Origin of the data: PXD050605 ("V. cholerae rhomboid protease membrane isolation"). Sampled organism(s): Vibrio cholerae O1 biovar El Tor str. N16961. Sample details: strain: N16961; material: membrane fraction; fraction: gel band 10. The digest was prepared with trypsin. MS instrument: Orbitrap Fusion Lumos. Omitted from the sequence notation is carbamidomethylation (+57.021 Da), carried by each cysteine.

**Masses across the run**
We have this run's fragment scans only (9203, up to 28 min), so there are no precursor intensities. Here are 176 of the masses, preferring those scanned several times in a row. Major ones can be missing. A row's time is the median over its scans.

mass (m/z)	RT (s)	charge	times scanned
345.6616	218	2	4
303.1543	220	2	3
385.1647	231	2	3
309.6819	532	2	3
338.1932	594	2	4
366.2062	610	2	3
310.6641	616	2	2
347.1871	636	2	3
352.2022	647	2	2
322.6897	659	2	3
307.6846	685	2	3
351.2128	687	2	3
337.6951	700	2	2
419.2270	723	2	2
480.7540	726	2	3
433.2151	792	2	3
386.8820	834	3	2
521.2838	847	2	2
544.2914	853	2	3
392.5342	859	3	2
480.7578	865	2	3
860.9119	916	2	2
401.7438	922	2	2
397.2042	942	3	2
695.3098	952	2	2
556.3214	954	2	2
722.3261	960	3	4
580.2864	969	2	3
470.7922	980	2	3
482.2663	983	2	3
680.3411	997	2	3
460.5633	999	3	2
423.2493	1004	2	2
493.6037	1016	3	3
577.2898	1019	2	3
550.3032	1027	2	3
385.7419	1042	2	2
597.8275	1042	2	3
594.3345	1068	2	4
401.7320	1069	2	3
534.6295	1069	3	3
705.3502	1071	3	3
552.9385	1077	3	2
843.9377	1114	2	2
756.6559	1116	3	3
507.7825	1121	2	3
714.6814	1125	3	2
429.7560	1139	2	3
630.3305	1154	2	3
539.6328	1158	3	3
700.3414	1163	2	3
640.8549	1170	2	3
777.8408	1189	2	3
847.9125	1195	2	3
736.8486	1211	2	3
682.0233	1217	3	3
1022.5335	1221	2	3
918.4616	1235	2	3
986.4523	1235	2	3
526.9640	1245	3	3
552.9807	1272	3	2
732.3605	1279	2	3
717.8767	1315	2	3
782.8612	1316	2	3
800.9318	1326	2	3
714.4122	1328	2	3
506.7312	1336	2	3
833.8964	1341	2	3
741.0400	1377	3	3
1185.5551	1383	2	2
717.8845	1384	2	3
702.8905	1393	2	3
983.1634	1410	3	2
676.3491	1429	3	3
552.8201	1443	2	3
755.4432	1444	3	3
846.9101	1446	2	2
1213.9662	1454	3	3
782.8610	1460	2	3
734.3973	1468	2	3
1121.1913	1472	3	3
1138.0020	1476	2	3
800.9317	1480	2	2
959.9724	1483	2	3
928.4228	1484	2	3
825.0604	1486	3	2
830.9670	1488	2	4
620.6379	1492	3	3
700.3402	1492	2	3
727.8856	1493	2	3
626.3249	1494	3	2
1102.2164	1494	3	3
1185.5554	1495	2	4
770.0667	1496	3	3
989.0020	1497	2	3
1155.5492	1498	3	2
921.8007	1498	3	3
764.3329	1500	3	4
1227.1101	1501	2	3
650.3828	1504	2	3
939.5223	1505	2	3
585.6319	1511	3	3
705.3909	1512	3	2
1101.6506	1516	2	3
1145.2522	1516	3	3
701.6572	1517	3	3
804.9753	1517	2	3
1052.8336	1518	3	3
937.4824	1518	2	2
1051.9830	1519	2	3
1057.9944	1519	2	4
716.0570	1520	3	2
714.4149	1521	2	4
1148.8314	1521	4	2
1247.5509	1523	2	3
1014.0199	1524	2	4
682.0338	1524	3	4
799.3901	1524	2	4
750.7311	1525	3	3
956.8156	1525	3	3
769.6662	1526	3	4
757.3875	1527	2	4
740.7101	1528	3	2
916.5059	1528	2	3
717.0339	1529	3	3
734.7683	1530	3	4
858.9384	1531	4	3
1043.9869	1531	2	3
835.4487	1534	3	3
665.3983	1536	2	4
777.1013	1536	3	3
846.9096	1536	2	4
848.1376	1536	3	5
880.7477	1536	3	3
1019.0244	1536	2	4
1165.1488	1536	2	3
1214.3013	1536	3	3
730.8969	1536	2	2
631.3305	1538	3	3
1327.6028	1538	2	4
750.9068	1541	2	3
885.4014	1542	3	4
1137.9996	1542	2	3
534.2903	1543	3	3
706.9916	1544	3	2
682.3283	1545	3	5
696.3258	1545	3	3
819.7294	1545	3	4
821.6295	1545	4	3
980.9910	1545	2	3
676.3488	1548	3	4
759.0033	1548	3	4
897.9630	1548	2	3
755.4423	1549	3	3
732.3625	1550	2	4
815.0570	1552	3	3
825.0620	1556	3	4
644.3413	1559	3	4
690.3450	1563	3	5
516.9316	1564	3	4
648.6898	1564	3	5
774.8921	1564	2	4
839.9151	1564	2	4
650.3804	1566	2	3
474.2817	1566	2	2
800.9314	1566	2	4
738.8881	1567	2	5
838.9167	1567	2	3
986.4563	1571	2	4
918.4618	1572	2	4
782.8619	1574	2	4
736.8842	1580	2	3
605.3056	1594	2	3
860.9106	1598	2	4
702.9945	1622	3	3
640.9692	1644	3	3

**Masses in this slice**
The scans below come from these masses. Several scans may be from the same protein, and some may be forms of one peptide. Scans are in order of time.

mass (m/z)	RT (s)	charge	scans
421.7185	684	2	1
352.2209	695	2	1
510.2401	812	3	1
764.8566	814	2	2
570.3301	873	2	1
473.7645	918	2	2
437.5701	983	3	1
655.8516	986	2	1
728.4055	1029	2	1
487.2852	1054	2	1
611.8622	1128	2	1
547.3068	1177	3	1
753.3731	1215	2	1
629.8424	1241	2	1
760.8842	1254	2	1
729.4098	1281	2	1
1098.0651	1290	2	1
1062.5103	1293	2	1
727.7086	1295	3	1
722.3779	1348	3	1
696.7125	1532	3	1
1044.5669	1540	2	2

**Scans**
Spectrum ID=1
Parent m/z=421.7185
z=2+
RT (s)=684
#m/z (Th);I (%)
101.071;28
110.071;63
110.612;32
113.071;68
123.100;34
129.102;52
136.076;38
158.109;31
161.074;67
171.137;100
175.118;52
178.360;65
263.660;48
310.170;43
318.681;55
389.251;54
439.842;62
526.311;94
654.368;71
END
Peptide call: GMQHTIR 98%
Source protein: Methyl-accepting chemotaxis protein (VC_1643, Q9KRJ7)
Explained peaks:
101.071 → imm. Q
110.071 → imm. H
161.074 → a2
175.118 → y1
263.660 → y4^2
318.681 → y5-H2O^2
389.251 → y3
526.311 → y4
654.368 → y5

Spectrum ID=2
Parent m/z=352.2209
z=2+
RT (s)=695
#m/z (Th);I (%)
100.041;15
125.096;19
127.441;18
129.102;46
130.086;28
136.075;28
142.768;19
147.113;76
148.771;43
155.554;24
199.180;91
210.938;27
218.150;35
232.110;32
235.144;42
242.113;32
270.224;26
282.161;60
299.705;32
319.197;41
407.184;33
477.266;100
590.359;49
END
Peptide call: IISATAK 99%
Source protein: Beta-ketoacyl-[acyl-carrier-protein] synthase III 1 (fabH1, Q9KQH5)
Explained peaks:
129.102 → y1-H2O
130.086 → y1-NH3
147.113 → y1
199.180 → a2
218.150 → y2
319.197 → y3
477.266 → y5

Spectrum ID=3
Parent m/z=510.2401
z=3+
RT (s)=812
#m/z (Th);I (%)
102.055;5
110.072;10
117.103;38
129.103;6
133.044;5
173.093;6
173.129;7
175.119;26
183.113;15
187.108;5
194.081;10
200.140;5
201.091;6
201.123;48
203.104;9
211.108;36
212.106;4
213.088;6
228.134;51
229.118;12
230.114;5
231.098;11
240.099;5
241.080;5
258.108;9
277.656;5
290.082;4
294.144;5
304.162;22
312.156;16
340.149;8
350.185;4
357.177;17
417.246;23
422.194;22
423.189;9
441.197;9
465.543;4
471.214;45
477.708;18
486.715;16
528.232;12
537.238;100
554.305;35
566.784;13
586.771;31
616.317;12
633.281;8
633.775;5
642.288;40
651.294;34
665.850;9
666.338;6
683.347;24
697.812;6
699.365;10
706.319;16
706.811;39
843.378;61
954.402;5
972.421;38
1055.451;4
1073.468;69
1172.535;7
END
Peptide call: VQEVTECEHIER 99%
Source protein: Acetolactate synthase small subunit (VC_2482, Q9KP91)
Explained peaks:
102.055 → imm. E
110.072 → imm. H
133.044 → imm. C(cam)
173.129 → VT-CO internal
175.119 → y1
183.113 → VT-H2O internal
200.140 → a2
201.123 → VT internal
203.104 → TE-CO internal
211.108 → b2-NH3
213.088 → TE-H2O internal
228.134 → b2
229.118 → EV internal
230.114 → QE-CO internal
231.098 → TE internal
240.099 → QE-H2O internal
258.108 → QE internal
277.656 → y4^2
290.082 → EC internal
304.162 → y2
340.149 → b3-NH3
357.177 → b3
417.246 → y3
422.194 → y6^2
477.708 → y7-H2O^2
486.715 → y7^2
528.232 → y8-H2O^2
537.238 → y8^2
554.305 → y4
586.771 → y9^2
642.288 → y10-H2O^2
651.294 → y10^2
683.347 → y5
706.319 → y11-H2O^2
706.811 → y11-NH3^2
843.378 → y6
954.402 → y7-H2O
972.421 → y7
1055.451 → y8-H2O
1073.468 → y8
1172.535 → y9

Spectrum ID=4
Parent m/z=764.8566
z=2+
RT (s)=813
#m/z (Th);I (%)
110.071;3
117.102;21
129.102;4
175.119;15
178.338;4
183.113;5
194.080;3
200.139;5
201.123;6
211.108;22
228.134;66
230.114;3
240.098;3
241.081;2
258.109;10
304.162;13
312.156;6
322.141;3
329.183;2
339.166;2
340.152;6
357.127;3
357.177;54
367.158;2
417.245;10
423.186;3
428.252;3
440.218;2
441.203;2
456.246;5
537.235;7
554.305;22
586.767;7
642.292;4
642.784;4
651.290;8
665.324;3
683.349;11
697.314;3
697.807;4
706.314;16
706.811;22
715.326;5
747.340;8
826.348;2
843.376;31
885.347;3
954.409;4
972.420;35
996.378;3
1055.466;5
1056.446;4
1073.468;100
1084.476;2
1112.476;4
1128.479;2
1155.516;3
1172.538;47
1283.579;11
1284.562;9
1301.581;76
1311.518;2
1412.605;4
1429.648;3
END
The same neutral mass as scan 3, in a different charge state and at about the same time. Recurring here: scan 3's y5, y6, y7, y8, y8^2, y9, y9^2 and y10^2.
Peptide call: VQEVTECEHIER 99%
Source protein: Acetolactate synthase small subunit (VC_2482, Q9KP91)
Explained peaks:
110.071 → imm. H
175.119 → y1
183.113 → VT-H2O internal
200.139 → a2
201.123 → VT internal
211.108 → b2-NH3
228.134 → b2
230.114 → QE-CO internal
240.098 → QE-H2O internal
258.109 → QE internal
304.162 → y2
329.183 → a3
339.166 → b3-H2O
340.152 → b3-NH3
357.177 → b3
417.245 → y3
428.252 → a4
456.246 → b4
537.235 → y8^2
554.305 → y4
586.767 → y9^2
642.292 → y10-H2O^2
642.784 → y10-NH3^2
651.290 → y10^2
683.349 → y5
706.314 → y11-H2O^2
706.811 → y11-NH3^2
715.326 → y11^2
826.348 → y6-NH3
843.376 → y6
954.409 → y7-H2O
972.420 → y7
1055.466 → y8-H2O
1056.446 → y8-NH3
1073.468 → y8
1084.476 → a9
1112.476 → b9
1155.516 → y9-NH3
1172.538 → y9
1283.579 → y10-H2O
1284.562 → y10-NH3
1301.581 → y10
1412.605 → y11-NH3
1429.648 → y11

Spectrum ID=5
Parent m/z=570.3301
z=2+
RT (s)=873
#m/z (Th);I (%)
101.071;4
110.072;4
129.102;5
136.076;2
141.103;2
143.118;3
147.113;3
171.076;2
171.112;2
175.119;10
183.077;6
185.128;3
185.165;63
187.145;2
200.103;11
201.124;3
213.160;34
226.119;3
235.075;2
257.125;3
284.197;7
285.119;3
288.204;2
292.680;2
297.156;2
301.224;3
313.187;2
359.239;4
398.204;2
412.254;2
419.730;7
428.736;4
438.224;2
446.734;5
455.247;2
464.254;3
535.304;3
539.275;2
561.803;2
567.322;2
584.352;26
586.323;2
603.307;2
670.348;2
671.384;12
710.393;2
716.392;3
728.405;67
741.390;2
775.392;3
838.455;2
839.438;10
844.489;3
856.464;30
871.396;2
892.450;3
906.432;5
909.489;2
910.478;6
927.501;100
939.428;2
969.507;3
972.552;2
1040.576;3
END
Peptide call: VIAQGSPQALR 99%
Source protein: Intermembrane phospholipid transport system ATP-binding protein MlaF (VC_2520, Q9KP56)
Explained peaks:
101.071 → imm. Q
175.119 → y1
185.128 → IA internal
185.165 → a2
200.103 → AQ internal
213.160 → b2
226.119 → PQ internal
257.125 → AQG internal
284.197 → b3
288.204 → y2
292.680 → y5^2
297.156 → PQA internal
313.187 → IAQ internal
359.239 → y3
412.254 → b4
419.730 → y8-H2O^2
428.736 → y8^2
455.247 → y9-H2O^2
464.254 → y9^2
567.322 → y5-NH3
584.352 → y5
671.384 → y6
710.393 → y7-H2O
728.405 → y7
838.455 → y8-H2O
839.438 → y8-NH3
856.464 → y8
909.489 → y9-H2O
910.478 → y9-NH3
927.501 → y9
1040.576 → y10

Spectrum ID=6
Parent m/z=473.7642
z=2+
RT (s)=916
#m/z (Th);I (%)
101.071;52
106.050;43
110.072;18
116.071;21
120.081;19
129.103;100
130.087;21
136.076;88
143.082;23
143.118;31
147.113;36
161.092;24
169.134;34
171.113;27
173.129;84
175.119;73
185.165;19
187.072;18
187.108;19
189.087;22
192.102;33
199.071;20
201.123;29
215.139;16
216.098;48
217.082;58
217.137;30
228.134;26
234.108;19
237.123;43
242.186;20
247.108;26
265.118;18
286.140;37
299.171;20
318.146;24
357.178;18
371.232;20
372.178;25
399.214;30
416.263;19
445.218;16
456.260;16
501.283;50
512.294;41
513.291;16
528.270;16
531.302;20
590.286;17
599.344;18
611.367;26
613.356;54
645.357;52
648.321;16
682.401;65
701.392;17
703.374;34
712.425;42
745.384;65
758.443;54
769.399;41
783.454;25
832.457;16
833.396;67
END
Peptide call: STLNELAAK 90%
Source protein: Protease, insulinase family/protease, insulinase family (VC_0554, Q9KUG7)
Explained peaks:
129.103 → y1-H2O
130.087 → y1-NH3
147.113 → y1
161.092 → a2
189.087 → b2
201.123 → y2-NH3
645.357 → y6
758.443 → y7

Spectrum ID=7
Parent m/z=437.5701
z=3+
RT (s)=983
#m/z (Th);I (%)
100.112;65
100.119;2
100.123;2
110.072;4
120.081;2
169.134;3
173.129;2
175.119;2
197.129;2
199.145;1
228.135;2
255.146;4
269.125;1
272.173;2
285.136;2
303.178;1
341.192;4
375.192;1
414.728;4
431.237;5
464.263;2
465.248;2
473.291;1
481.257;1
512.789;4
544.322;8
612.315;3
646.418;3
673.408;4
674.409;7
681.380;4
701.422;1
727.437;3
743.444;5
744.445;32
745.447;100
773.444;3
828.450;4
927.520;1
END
Peptide call: QSAPVFHIQAGR 99%
Source protein: Peptidoglycan binding protein CsiV (VC_1887, Q9KQW1)
Explained peaks:
110.072 → imm. H
120.081 → imm. F
175.119 → y1
269.125 → b3-H2O
303.178 → y3
341.192 → y6^2
375.192 → b7-H2O^2
414.728 → y7^2
431.237 → y4
464.263 → y8^2
465.248 → b5-H2O
512.789 → y9^2
544.322 → y5
612.315 → b6-H2O
681.380 → y6
828.450 → y7
927.520 → y8

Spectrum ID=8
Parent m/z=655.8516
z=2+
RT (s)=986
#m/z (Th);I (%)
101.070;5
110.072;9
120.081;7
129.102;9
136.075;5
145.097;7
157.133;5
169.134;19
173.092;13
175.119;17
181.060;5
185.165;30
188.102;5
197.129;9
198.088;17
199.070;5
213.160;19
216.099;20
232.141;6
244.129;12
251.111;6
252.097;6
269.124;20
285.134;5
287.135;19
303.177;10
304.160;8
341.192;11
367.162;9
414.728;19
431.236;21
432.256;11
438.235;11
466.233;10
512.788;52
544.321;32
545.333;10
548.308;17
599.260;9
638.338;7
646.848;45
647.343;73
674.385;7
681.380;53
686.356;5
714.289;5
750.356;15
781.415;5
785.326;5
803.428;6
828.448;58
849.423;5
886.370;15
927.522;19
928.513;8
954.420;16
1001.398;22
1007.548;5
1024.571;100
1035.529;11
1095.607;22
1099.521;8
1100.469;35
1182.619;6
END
Same neutral mass as scan 7, at another charge and at about the same time. Shared peaks include scan 7's y4, y5, y6, y6^2, y7, y7^2, y8 and y9^2.
Peptide call: QSAPVFHIQAGR 99%
Source protein: Peptidoglycan binding protein CsiV (VC_1887, Q9KQW1)
Explained peaks:
101.070 → a1
110.072 → imm. H
120.081 → imm. F
169.134 → PV-CO internal
175.119 → y1
188.102 → a2
197.129 → PV internal
198.088 → b2-H2O
199.070 → b2-NH3
216.099 → b2
232.141 → y2
269.124 → b3-H2O
285.134 → FH internal
287.135 → b3
303.177 → y3
341.192 → y6^2
367.162 → b4-NH3
414.728 → y7^2
431.236 → y4
466.233 → b5-NH3
512.788 → y9^2
544.321 → y5
548.308 → y10^2
646.848 → p-H2O^2
647.343 → p-NH3^2
681.380 → y6
750.356 → b7-NH3
828.448 → y7
927.522 → y8
1007.548 → y9-NH3
1024.571 → y9
1095.607 → y10
Probably co-isolated: IVVDTADTCYR/2 at m/z 656.81, with b2 213.160, y4 599.260, y5 714.289, y6 785.326, y7 886.370, y8 1001.398, y9 1100.469

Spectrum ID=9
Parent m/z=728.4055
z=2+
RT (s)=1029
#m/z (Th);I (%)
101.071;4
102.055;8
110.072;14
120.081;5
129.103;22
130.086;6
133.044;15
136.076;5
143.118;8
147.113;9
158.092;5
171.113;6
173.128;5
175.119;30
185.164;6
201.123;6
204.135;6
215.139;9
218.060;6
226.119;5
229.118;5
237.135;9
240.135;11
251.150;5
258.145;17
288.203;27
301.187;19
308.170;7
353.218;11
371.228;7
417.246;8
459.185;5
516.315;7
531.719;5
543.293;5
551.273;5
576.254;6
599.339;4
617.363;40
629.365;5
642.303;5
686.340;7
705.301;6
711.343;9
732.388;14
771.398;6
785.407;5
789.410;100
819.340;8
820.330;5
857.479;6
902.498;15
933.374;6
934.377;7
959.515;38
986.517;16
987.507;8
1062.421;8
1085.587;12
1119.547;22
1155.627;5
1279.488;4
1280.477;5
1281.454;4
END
Peptide call: GVTLVEEVKAEPGK 99%
Source protein: Protease, insulinase family/protease, insulinase family (VC_0554, Q9KUG7)
Explained peaks:
102.055 → imm. E
129.103 → a2
130.086 → y1-NH3
147.113 → y1
204.135 → y2
240.135 → b3-H2O
258.145 → b3
301.187 → y3
353.218 → b4-H2O
371.228 → b4
543.293 → y10^2
599.339 → b6
629.365 → y6
857.479 → y8
986.517 → y9
1085.587 → y10
1155.627 → b11

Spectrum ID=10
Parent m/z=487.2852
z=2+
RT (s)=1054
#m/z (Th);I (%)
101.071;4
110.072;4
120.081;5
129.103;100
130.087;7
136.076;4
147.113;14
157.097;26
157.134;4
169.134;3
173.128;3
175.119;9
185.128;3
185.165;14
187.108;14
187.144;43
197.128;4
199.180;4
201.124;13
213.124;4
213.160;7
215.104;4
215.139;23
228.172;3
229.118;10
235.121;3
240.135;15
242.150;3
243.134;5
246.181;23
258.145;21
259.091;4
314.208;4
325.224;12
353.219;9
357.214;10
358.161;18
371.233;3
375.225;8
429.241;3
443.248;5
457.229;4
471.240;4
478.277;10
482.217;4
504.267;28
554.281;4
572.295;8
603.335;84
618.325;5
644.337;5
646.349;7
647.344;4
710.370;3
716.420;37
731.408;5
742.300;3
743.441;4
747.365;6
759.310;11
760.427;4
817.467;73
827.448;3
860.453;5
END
Compared with scan 9, this peptide measures about 482.24 Da lighter. The peaks in common include scan 9's b3, b4 and y1. Shifted by that mass: scan 9's y9 to 504.267 (y4 here), y10 to 603.335 (y5 here).
Peptide call: GVTLVEEVK 90%
Source protein: Protease, insulinase family/protease, insulinase family (VC_0554, Q9KUG7)
Explained peaks:
129.103 → a2
130.087 → y1-NH3
147.113 → y1
157.097 → b2
173.128 → VT-CO internal
185.165 → LV-CO internal
187.144 → TL-CO internal
197.128 → TL-H2O internal
201.124 → VT internal
213.160 → LV internal
215.139 → TL internal
228.172 → y2-H2O
229.118 → VE internal
240.135 → b3-H2O
246.181 → y2
258.145 → b3
259.091 → EE internal
314.208 → VTL internal
353.219 → b4-H2O
357.214 → y3-H2O
358.161 → VEE internal
371.233 → b4
375.225 → y3
443.248 → TLVE internal
457.229 → VEEV internal
478.277 → p-H2O^2
504.267 → y4
603.335 → y5
710.370 → b7-H2O
716.420 → y6
817.467 → y7
827.448 → b8

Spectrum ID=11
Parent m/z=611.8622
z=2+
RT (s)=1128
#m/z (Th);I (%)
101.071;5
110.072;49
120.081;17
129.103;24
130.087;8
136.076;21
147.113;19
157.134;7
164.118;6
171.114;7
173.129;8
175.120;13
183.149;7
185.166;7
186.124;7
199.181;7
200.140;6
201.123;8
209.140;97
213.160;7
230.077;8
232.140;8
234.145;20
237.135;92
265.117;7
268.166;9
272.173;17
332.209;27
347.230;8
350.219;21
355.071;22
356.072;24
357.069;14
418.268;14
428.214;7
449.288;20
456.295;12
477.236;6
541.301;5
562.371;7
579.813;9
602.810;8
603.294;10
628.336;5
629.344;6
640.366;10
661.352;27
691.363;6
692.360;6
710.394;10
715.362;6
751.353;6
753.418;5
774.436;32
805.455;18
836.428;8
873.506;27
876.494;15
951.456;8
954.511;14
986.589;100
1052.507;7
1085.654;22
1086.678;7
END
Peptide call: HVLVIGADALSK 99%
Source protein: Beta-ketoacyl-[acyl-carrier-protein] synthase III 1 (fabH1, Q9KQH5)
Explained peaks:
110.072 → imm. H
129.103 → y1-H2O
130.087 → y1-NH3
147.113 → y1
171.114 → IG internal
173.129 → LS-CO internal
185.166 → VL-CO internal
201.123 → LS internal
209.140 → a2
213.160 → VL internal
234.145 → y2
237.135 → b2
332.209 → b3-H2O
347.230 → y3
350.219 → b3
418.268 → y4
449.288 → b4
562.371 → b5
661.352 → y7
774.436 → y8
805.455 → b8
873.506 → y9
876.494 → b9
986.589 → y10
1085.654 → y11

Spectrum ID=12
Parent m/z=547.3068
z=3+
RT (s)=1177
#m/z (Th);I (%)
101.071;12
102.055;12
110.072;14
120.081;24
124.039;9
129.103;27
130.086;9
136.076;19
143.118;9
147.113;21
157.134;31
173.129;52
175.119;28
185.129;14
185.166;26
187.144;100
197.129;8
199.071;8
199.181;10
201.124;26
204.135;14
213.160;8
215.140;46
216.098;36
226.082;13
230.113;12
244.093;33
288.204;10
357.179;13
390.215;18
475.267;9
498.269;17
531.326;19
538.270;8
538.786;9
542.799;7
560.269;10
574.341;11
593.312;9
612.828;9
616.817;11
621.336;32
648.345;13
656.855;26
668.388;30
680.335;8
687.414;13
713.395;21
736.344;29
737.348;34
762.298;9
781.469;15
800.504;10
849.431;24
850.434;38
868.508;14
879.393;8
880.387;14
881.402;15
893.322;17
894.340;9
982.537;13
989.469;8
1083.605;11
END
Peptide call: TIIAGTTNSLHSVGLR 99%
Source protein: Methyl-accepting chemotaxis protein (VC_1643, Q9KRJ7)
Explained peaks:
110.072 → imm. H
175.119 → y1
187.144 → a2
197.129 → b2-H2O
215.140 → b2
230.113 → AGT internal
288.204 → y2
531.326 → y5
612.828 → y12-NH3^2
621.336 → y12^2
648.345 → b13^2
656.855 → y13^2
668.388 → y6
713.395 → y14^2
781.469 → y7
868.508 → y8
982.537 → y9
1083.605 → y10

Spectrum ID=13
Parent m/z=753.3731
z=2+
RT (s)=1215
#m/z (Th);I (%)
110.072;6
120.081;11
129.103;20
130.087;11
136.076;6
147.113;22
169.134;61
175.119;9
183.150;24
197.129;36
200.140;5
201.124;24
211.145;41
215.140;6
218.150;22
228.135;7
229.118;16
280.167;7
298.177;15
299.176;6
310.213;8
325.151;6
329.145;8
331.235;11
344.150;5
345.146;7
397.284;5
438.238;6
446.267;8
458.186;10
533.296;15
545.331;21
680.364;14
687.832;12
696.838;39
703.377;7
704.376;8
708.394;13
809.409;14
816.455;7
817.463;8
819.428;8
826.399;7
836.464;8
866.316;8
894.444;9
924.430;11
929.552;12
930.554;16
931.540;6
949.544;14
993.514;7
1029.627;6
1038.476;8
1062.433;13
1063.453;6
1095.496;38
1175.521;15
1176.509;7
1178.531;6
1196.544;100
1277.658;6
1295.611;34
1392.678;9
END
Peptide call: IPVTGNDEFSDIAK 90%
Source protein: Methyl-accepting chemotaxis protein (VC_1643, Q9KRJ7)
Explained peaks:
120.081 → imm. F
129.103 → y1-H2O
130.087 → y1-NH3
147.113 → y1
169.134 → PV-CO internal
183.150 → a2
197.129 → PV internal
200.140 → y2-H2O
201.124 → y2-NH3
211.145 → b2
218.150 → y2
229.118 → DI internal
280.167 → PVT-H2O internal
298.177 → PVT internal
310.213 → b3
331.235 → y3
446.267 → y4
533.296 → y5
680.364 → y6
687.832 → y13-H2O^2
696.838 → y13^2
809.409 → y7
826.399 → b8
924.430 → y8
1038.476 → y9
1095.496 → y10
1175.521 → b11
1178.531 → y11-H2O
1196.544 → y11
1295.611 → y12
1392.678 → y13

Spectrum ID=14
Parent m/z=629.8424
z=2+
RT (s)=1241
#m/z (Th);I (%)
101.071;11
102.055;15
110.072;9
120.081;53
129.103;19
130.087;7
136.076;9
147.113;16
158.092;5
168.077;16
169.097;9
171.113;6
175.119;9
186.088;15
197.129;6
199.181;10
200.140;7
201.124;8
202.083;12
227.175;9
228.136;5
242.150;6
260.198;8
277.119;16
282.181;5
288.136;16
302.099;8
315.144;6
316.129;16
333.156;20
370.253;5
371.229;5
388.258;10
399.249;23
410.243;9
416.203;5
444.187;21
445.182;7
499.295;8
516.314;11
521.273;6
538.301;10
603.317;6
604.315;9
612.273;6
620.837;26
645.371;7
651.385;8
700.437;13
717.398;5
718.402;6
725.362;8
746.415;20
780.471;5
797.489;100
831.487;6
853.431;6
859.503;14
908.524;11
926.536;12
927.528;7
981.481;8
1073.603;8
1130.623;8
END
Peptide call: QGFEPALQQLK 99%
Source protein: Methyl-accepting chemotaxis protein (VC_1643, Q9KRJ7)
Explained peaks:
101.071 → a1
102.055 → imm. E
120.081 → imm. F
129.103 → y1-H2O
130.087 → y1-NH3
147.113 → y1
158.092 → a2
168.077 → b2-H2O
169.097 → PA internal
186.088 → b2
242.150 → LQ internal
260.198 → y2
277.119 → FE internal
282.181 → PAL internal
315.144 → b3-H2O
316.129 → b3-NH3
333.156 → b3
371.229 → y3-NH3
388.258 → y3
399.249 → y7^2
410.243 → PALQ internal
444.187 → b4-H2O
516.314 → y4
538.301 → PALQQ internal
612.273 → b6-H2O
620.837 → p-H2O^2
651.385 → PALQQL internal
700.437 → y6
725.362 → b7-H2O
780.471 → y7-NH3
797.489 → y7
853.431 → b8-H2O
908.524 → y8-H2O
926.536 → y8
981.481 → b9-H2O
1073.603 → y9
1130.623 → y10

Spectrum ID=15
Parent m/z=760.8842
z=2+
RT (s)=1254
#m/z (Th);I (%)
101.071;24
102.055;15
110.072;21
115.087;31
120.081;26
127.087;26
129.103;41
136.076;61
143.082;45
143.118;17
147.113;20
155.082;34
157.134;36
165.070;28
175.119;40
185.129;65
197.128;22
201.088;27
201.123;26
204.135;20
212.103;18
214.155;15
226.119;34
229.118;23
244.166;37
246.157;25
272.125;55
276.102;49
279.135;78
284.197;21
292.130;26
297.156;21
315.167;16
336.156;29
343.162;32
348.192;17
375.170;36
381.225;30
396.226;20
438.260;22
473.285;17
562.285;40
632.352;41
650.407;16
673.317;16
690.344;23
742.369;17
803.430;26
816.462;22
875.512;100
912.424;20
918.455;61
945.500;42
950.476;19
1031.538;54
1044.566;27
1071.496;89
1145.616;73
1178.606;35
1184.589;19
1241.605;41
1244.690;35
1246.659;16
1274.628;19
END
Peptide call: AAEAFLDIQTQEGK 99%
Source protein: Methyl-accepting chemotaxis protein (VC_1643, Q9KRJ7)
Explained peaks:
101.071 → imm. Q
102.055 → imm. E
115.087 → a2
120.081 → imm. F
129.103 → y1-H2O
143.082 → b2
147.113 → y1
204.135 → y2
272.125 → b3
315.167 → y3-H2O
343.162 → b4
562.285 → y5
673.317 → y6-NH3
690.344 → y6
803.430 → y7
918.455 → y8
1031.538 → y9
1178.606 → y10

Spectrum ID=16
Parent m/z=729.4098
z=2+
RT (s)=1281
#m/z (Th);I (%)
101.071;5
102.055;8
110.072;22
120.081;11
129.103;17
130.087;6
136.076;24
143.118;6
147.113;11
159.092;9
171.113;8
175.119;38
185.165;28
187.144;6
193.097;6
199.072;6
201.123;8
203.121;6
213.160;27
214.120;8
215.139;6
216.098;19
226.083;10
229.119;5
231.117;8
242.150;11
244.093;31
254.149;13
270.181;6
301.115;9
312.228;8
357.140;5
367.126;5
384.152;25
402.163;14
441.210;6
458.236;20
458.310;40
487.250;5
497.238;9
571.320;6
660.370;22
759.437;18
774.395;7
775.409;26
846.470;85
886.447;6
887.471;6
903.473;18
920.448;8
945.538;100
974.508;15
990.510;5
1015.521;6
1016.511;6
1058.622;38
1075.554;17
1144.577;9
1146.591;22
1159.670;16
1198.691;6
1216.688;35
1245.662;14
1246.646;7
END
Peptide call: IVVATAQGFLPADR 99%
Source protein: FlgO domain-containing protein (VC_2207, Q9KQ00)
Explained peaks:
101.071 → imm. Q
120.081 → imm. F
175.119 → y1
185.165 → a2
213.160 → b2
270.181 → VVA internal
312.228 → b3
441.210 → y4-NH3
458.236 → y4
571.320 → y5
775.409 → y7
886.447 → y8-NH3
903.473 → y8
974.508 → y9
1075.554 → y10
1146.591 → y11
1245.662 → y12
Probably co-isolated: NEGTIVSVSDGIIR/2 at m/z 730.39, with b2 244.093, b3 301.115, b4 402.163, y4 458.310, y6 660.370, y7 759.437, y8 846.470, y9 945.538, y10 1058.622, y11 1159.670, y12 1216.688

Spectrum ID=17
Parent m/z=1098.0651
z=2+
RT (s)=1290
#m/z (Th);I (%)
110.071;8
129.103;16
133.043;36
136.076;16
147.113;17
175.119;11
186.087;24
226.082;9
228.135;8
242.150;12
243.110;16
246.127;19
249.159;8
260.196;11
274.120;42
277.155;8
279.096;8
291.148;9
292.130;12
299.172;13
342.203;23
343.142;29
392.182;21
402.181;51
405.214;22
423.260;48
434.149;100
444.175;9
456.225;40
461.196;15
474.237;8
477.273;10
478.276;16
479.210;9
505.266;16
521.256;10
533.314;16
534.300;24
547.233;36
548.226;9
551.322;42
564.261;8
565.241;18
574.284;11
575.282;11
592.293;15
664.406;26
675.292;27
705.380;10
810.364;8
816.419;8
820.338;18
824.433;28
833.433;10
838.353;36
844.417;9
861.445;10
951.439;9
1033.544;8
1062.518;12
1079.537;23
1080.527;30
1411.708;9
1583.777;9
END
Peptide call: GQIVDVTASQYTVQLAGTSEK 90%
Source protein: Acetolactate synthase small subunit (VC_2482, Q9KP91)
Explained peaks:
129.103 → y1-H2O
136.076 → imm. Y
147.113 → y1
186.087 → b2
299.172 → b3
521.256 → y5
574.284 → y6-H2O
592.293 → y6
705.380 → y7
816.419 → y8-NH3
833.433 → y8
1033.544 → y10
1411.708 → y13
1583.777 → y15

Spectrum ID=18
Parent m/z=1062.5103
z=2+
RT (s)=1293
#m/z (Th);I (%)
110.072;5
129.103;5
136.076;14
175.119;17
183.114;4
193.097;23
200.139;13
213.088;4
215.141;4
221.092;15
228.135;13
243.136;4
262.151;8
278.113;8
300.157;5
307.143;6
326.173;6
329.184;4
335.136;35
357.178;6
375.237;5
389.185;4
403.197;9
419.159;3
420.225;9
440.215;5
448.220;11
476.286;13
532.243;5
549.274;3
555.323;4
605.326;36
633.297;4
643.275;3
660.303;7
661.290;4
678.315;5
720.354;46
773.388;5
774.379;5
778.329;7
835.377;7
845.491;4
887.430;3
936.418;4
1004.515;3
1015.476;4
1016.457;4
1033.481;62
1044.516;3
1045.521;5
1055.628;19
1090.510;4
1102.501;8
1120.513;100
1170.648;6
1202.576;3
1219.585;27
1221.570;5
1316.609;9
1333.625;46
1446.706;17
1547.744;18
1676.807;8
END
Peptide call: GYNIETLNVSPTDDETLSR 99%
Source protein: Acetolactate synthase small subunit (VC_2482, Q9KP91)
Explained peaks:
136.076 → imm. Y
175.119 → y1
193.097 → a2
200.139 → NI-CO internal
215.141 → TL internal
221.092 → b2
228.135 → NI internal
243.136 → IE internal
262.151 → y2
278.113 → YN internal
307.143 → a3
329.184 → TLN internal
335.136 → b3
357.178 → NIE internal
375.237 → y3
420.225 → a4
448.220 → b4
476.286 → y4
605.326 → y5
660.303 → b6-H2O
661.290 → b6-NH3
678.315 → b6
720.354 → y6
773.388 → b7-H2O
774.379 → y14^2
835.377 → y7
887.430 → b8-H2O
936.418 → y8
1004.515 → b9
1015.476 → y9-H2O
1016.457 → y9-NH3
1033.481 → y9
1102.501 → y10-H2O
1120.513 → y10
1219.585 → y11
1316.609 → y12-NH3
1333.625 → y12
1446.706 → y13
1547.744 → y14
1676.807 → y15

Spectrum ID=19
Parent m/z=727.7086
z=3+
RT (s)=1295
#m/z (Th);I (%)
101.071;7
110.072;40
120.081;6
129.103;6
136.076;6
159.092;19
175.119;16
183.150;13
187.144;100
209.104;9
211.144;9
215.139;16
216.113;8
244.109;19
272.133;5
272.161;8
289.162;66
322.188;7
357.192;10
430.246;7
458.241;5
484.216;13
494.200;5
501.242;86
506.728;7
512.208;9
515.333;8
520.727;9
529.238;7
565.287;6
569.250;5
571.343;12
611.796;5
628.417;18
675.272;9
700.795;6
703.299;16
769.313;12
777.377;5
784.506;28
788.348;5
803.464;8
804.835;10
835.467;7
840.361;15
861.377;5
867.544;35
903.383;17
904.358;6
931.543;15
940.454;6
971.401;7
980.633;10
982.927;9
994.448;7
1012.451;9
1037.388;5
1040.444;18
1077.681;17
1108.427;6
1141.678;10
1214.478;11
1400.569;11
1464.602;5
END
Peptide call: SGETHYLDHPLM[Oxidation]GVIIQVR 99%
Source protein: Peptidoglycan binding protein CsiV (VC_1887, Q9KQW1)
Explained peaks:
101.071 → imm. Q
110.072 → imm. H
136.076 → imm. Y
175.119 → y1
484.216 → a5
494.200 → b5-H2O
512.208 → b5
515.333 → y4
520.727 → b9^2
529.238 → HYLD internal
569.250 → b10^2
571.343 → y10^2
628.417 → y5
675.272 → b6
784.506 → y7
788.348 → b7
803.464 → y14-CH4SO^2
835.467 → y14^2
867.544 → y8-CH4SO
903.383 → b8
931.543 → y8
980.633 → y9-CH4SO
1012.451 → a9
1040.444 → b9
1077.681 → y10-CH4SO
1141.678 → y10
Probably co-isolated: TIGWIAHWNEMHSDPDNR/3 at m/z 727.00, with b2 215.139, b3 272.161, y2 289.162, b4 458.241, y4 501.242, y6 703.299, y7 840.361, y8 971.401, y11 1400.569

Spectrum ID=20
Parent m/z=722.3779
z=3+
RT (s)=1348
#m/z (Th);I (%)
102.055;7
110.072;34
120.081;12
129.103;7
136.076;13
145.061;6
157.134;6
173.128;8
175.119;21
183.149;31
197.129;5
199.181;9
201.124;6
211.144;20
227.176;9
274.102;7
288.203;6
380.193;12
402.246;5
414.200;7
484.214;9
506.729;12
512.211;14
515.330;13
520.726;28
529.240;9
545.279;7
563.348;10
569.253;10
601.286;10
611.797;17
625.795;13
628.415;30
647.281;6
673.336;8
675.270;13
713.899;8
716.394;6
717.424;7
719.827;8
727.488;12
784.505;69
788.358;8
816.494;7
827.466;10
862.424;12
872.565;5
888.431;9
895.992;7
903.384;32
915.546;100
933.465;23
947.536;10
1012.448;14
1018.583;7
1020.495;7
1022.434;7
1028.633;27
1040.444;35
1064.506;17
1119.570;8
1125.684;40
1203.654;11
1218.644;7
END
Against scan 19, the neutral mass is about 15.99 Da lighter. Recurring here: that scan's b8, b9, b9^2, b10^2, y1, y4, y5 and y7. Moved by the same mass, divided by the ion's charge: that scan's y8 to 915.546, y10 to 1125.684, y10^2 to 563.348, y14^2 to 827.466.
Peptide call: SGETHYLDHPLMGVIIQVR 99%
Source protein: Peptidoglycan binding protein CsiV (VC_1887, Q9KQW1)
Explained peaks:
102.055 → imm. E
110.072 → imm. H
136.076 → imm. Y
145.061 → b2
175.119 → y1
183.149 → PL-CO internal
199.181 → II-CO internal
211.144 → PL internal
227.176 → II internal
274.102 → b3
402.246 → y3
484.214 → a5
512.211 → b5
515.330 → y4
520.726 → b9^2
529.240 → HYLD internal
563.348 → y10^2
569.253 → b10^2
625.795 → b11^2
628.415 → y5
647.281 → a6
675.270 → b6
719.827 → b13^2
727.488 → y6
784.505 → y7
788.358 → b7
827.466 → y14^2
895.992 → y15^2
903.384 → b8
915.546 → y8
1012.448 → a9
1022.434 → b9-H2O
1028.633 → y9
1040.444 → b9
1125.684 → y10
Probably co-isolated: QLNAAMVILGTTGR/2 at m/z 722.90, with y7 717.424, y8 816.494, y9 947.536, y12 1203.654

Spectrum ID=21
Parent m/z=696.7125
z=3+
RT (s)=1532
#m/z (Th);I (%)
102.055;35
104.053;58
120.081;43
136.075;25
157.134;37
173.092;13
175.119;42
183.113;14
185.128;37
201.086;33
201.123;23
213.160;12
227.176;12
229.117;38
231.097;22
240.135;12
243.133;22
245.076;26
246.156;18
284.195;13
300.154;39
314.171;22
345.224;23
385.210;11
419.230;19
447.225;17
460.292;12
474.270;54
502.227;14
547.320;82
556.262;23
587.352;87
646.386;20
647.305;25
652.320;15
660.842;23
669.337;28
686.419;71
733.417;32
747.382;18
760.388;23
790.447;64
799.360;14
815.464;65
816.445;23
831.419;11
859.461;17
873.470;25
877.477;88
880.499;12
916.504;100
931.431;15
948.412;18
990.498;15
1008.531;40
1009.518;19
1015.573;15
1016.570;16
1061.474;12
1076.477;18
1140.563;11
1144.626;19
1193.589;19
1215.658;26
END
Peptide call: LDAFIEAIAEVTEVIEVAR 99%
Source protein: Acetolactate synthase small subunit (VC_2482, Q9KP91)
Explained peaks:
102.055 → imm. E
120.081 → imm. F
175.119 → y1
201.123 → a2
229.117 → b2
246.156 → y2
300.154 → b3
314.171 → IEA internal
345.224 → y3
419.230 → a4
447.225 → b4
474.270 → y4
587.352 → y5
686.419 → y6
760.388 → b7
815.464 → y7
873.470 → b8
916.504 → y8
1015.573 → y9
1016.570 → y9 iso1
1144.626 → y10
1215.658 → y11
Probably co-isolated: IAAEMVDSMMMSGSVSAITR/3 at m/z 696.32, with b2 185.128, b4 385.210, y5 547.320, y6 646.386, y7 733.417, y9 877.477, b9 948.412

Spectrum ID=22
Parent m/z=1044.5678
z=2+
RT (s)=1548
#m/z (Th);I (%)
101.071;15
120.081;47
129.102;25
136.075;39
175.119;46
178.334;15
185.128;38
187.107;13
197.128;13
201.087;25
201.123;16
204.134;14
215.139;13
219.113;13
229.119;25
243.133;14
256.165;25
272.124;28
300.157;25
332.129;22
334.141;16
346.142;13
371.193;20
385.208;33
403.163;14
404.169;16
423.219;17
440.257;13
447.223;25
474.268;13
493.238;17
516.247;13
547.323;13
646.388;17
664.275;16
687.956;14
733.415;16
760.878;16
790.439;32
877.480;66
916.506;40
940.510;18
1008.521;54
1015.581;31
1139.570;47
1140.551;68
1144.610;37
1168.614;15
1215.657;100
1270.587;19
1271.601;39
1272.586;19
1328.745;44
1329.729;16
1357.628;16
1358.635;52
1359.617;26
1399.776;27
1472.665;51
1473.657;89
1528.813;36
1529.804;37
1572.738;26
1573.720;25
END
Same neutral mass as scan 21, in a different charge state and at about the same time. The peaks in common include scan 21's b3, b4, y1, y4, y8, y9, y10 and y11.
Peptide call: LDAFIEAIAEVTEVIEVAR 99%
Source protein: Acetolactate synthase small subunit (VC_2482, Q9KP91)
Explained peaks:
120.081 → imm. F
175.119 → y1
201.123 → a2
229.119 → b2
300.157 → b3
334.141 → DAF internal
447.223 → b4
474.268 → y4
916.506 → y8
1015.581 → y9
1144.610 → y10
1215.657 → y11
1328.745 → y12
1399.776 → y13
1528.813 → y14
1529.804 → y14 iso1
Probably co-isolated: IAAEMVDSMMMSGSVSAITR/2 at m/z 1043.98, with b2 185.128, b3 256.165, b4 385.208, b5 516.247, y5 547.323, y6 646.388, y7 733.415, y8 790.439, y9 877.480, y10 1008.521, y12 1270.587, y13 1357.628

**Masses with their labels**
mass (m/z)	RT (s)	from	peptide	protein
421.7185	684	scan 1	GMQHTIR	Methyl-accepting chemotaxis protein (Q9KRJ7)
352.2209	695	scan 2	IISATAK	fabH1
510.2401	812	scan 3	VQEVTECEHIER	Acetolactate synthase small subunit (Q9KP91)
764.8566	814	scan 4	VQEVTECEHIER	Acetolactate synthase small subunit (Q9KP91)
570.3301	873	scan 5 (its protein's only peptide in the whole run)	VIAQGSPQALR	Intermembrane phospholipid transport system ATP-binding protein MlaF (Q9KP56) (rests on one peptide)
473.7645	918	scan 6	STLNELAAK	Protease, insulinase family/protease, insulinase family (Q9KUG7)
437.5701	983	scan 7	QSAPVFHIQAGR	Peptidoglycan binding protein CsiV (Q9KQW1)
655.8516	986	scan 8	QSAPVFHIQAGR	Peptidoglycan binding protein CsiV (Q9KQW1)
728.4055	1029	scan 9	GVTLVEEVKAEPGK	Protease, insulinase family/protease, insulinase family (Q9KUG7)
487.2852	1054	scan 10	GVTLVEEVK	Protease, insulinase family/protease, insulinase family (Q9KUG7)
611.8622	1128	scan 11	HVLVIGADALSK	fabH1
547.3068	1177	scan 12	TIIAGTTNSLHSVGLR	Methyl-accepting chemotaxis protein (Q9KRJ7)
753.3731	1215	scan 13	IPVTGNDEFSDIAK	Methyl-accepting chemotaxis protein (Q9KRJ7)
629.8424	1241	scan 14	QGFEPALQQLK	Methyl-accepting chemotaxis protein (Q9KRJ7)
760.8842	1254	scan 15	AAEAFLDIQTQEGK	Methyl-accepting chemotaxis protein (Q9KRJ7)
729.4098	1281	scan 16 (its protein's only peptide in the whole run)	IVVATAQGFLPADR	FlgO domain-containing protein (Q9KQ00) (rests on one peptide)
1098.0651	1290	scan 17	GQIVDVTASQYTVQLAGTSEK	Acetolactate synthase small subunit (Q9KP91)
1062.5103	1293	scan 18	GYNIETLNVSPTDDETLSR	Acetolactate synthase small subunit (Q9KP91)
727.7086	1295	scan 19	SGETHYLDHPLM[Oxidation]GVIIQVR	Peptidoglycan binding protein CsiV (Q9KQW1)
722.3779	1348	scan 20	SGETHYLDHPLMGVIIQVR	Peptidoglycan binding protein CsiV (Q9KQW1)
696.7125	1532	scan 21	LDAFIEAIAEVTEVIEVAR	Acetolactate synthase small subunit (Q9KP91)
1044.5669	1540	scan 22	LDAFIEAIAEVTEVIEVAR	Acetolactate synthase small subunit (Q9KP91)

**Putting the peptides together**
- Scans 1, 12, 13, 14 and 15: 5 peptides of Methyl-accepting chemotaxis protein (VC_1643, Q9KRJ7). These scans cover residues 41-56, 93-99, 182-192, 217-230 and 292-305 of its 596 residues.
- Scans 2 and 11: 2 peptides of Beta-ketoacyl-[acyl-carrier-protein] synthase III 1 (fabH1, Q9KQH5). These scans cover residues 133-144 and 249-255 of its 316 residues.
- Scans 3, 4, 17, 18, 21 and 22: 4 peptides of Acetolactate synthase small subunit (VC_2482, Q9KP91). These scans cover residues 27-45, 73-84 and 110-149 of its 164 residues.
- Scans 6, 9 and 10: 3 peptides of Protease, insulinase family/protease, insulinase family (VC_0554, Q9KUG7). These scans cover residues 34-47 and 908-916 of its 952 residues.
- Scans 7, 8, 19 and 20: 2 peptides of Peptidoglycan binding protein CsiV (VC_1887, Q9KQW1). These scans cover residues 119-130 and 244-262 of its 266 residues.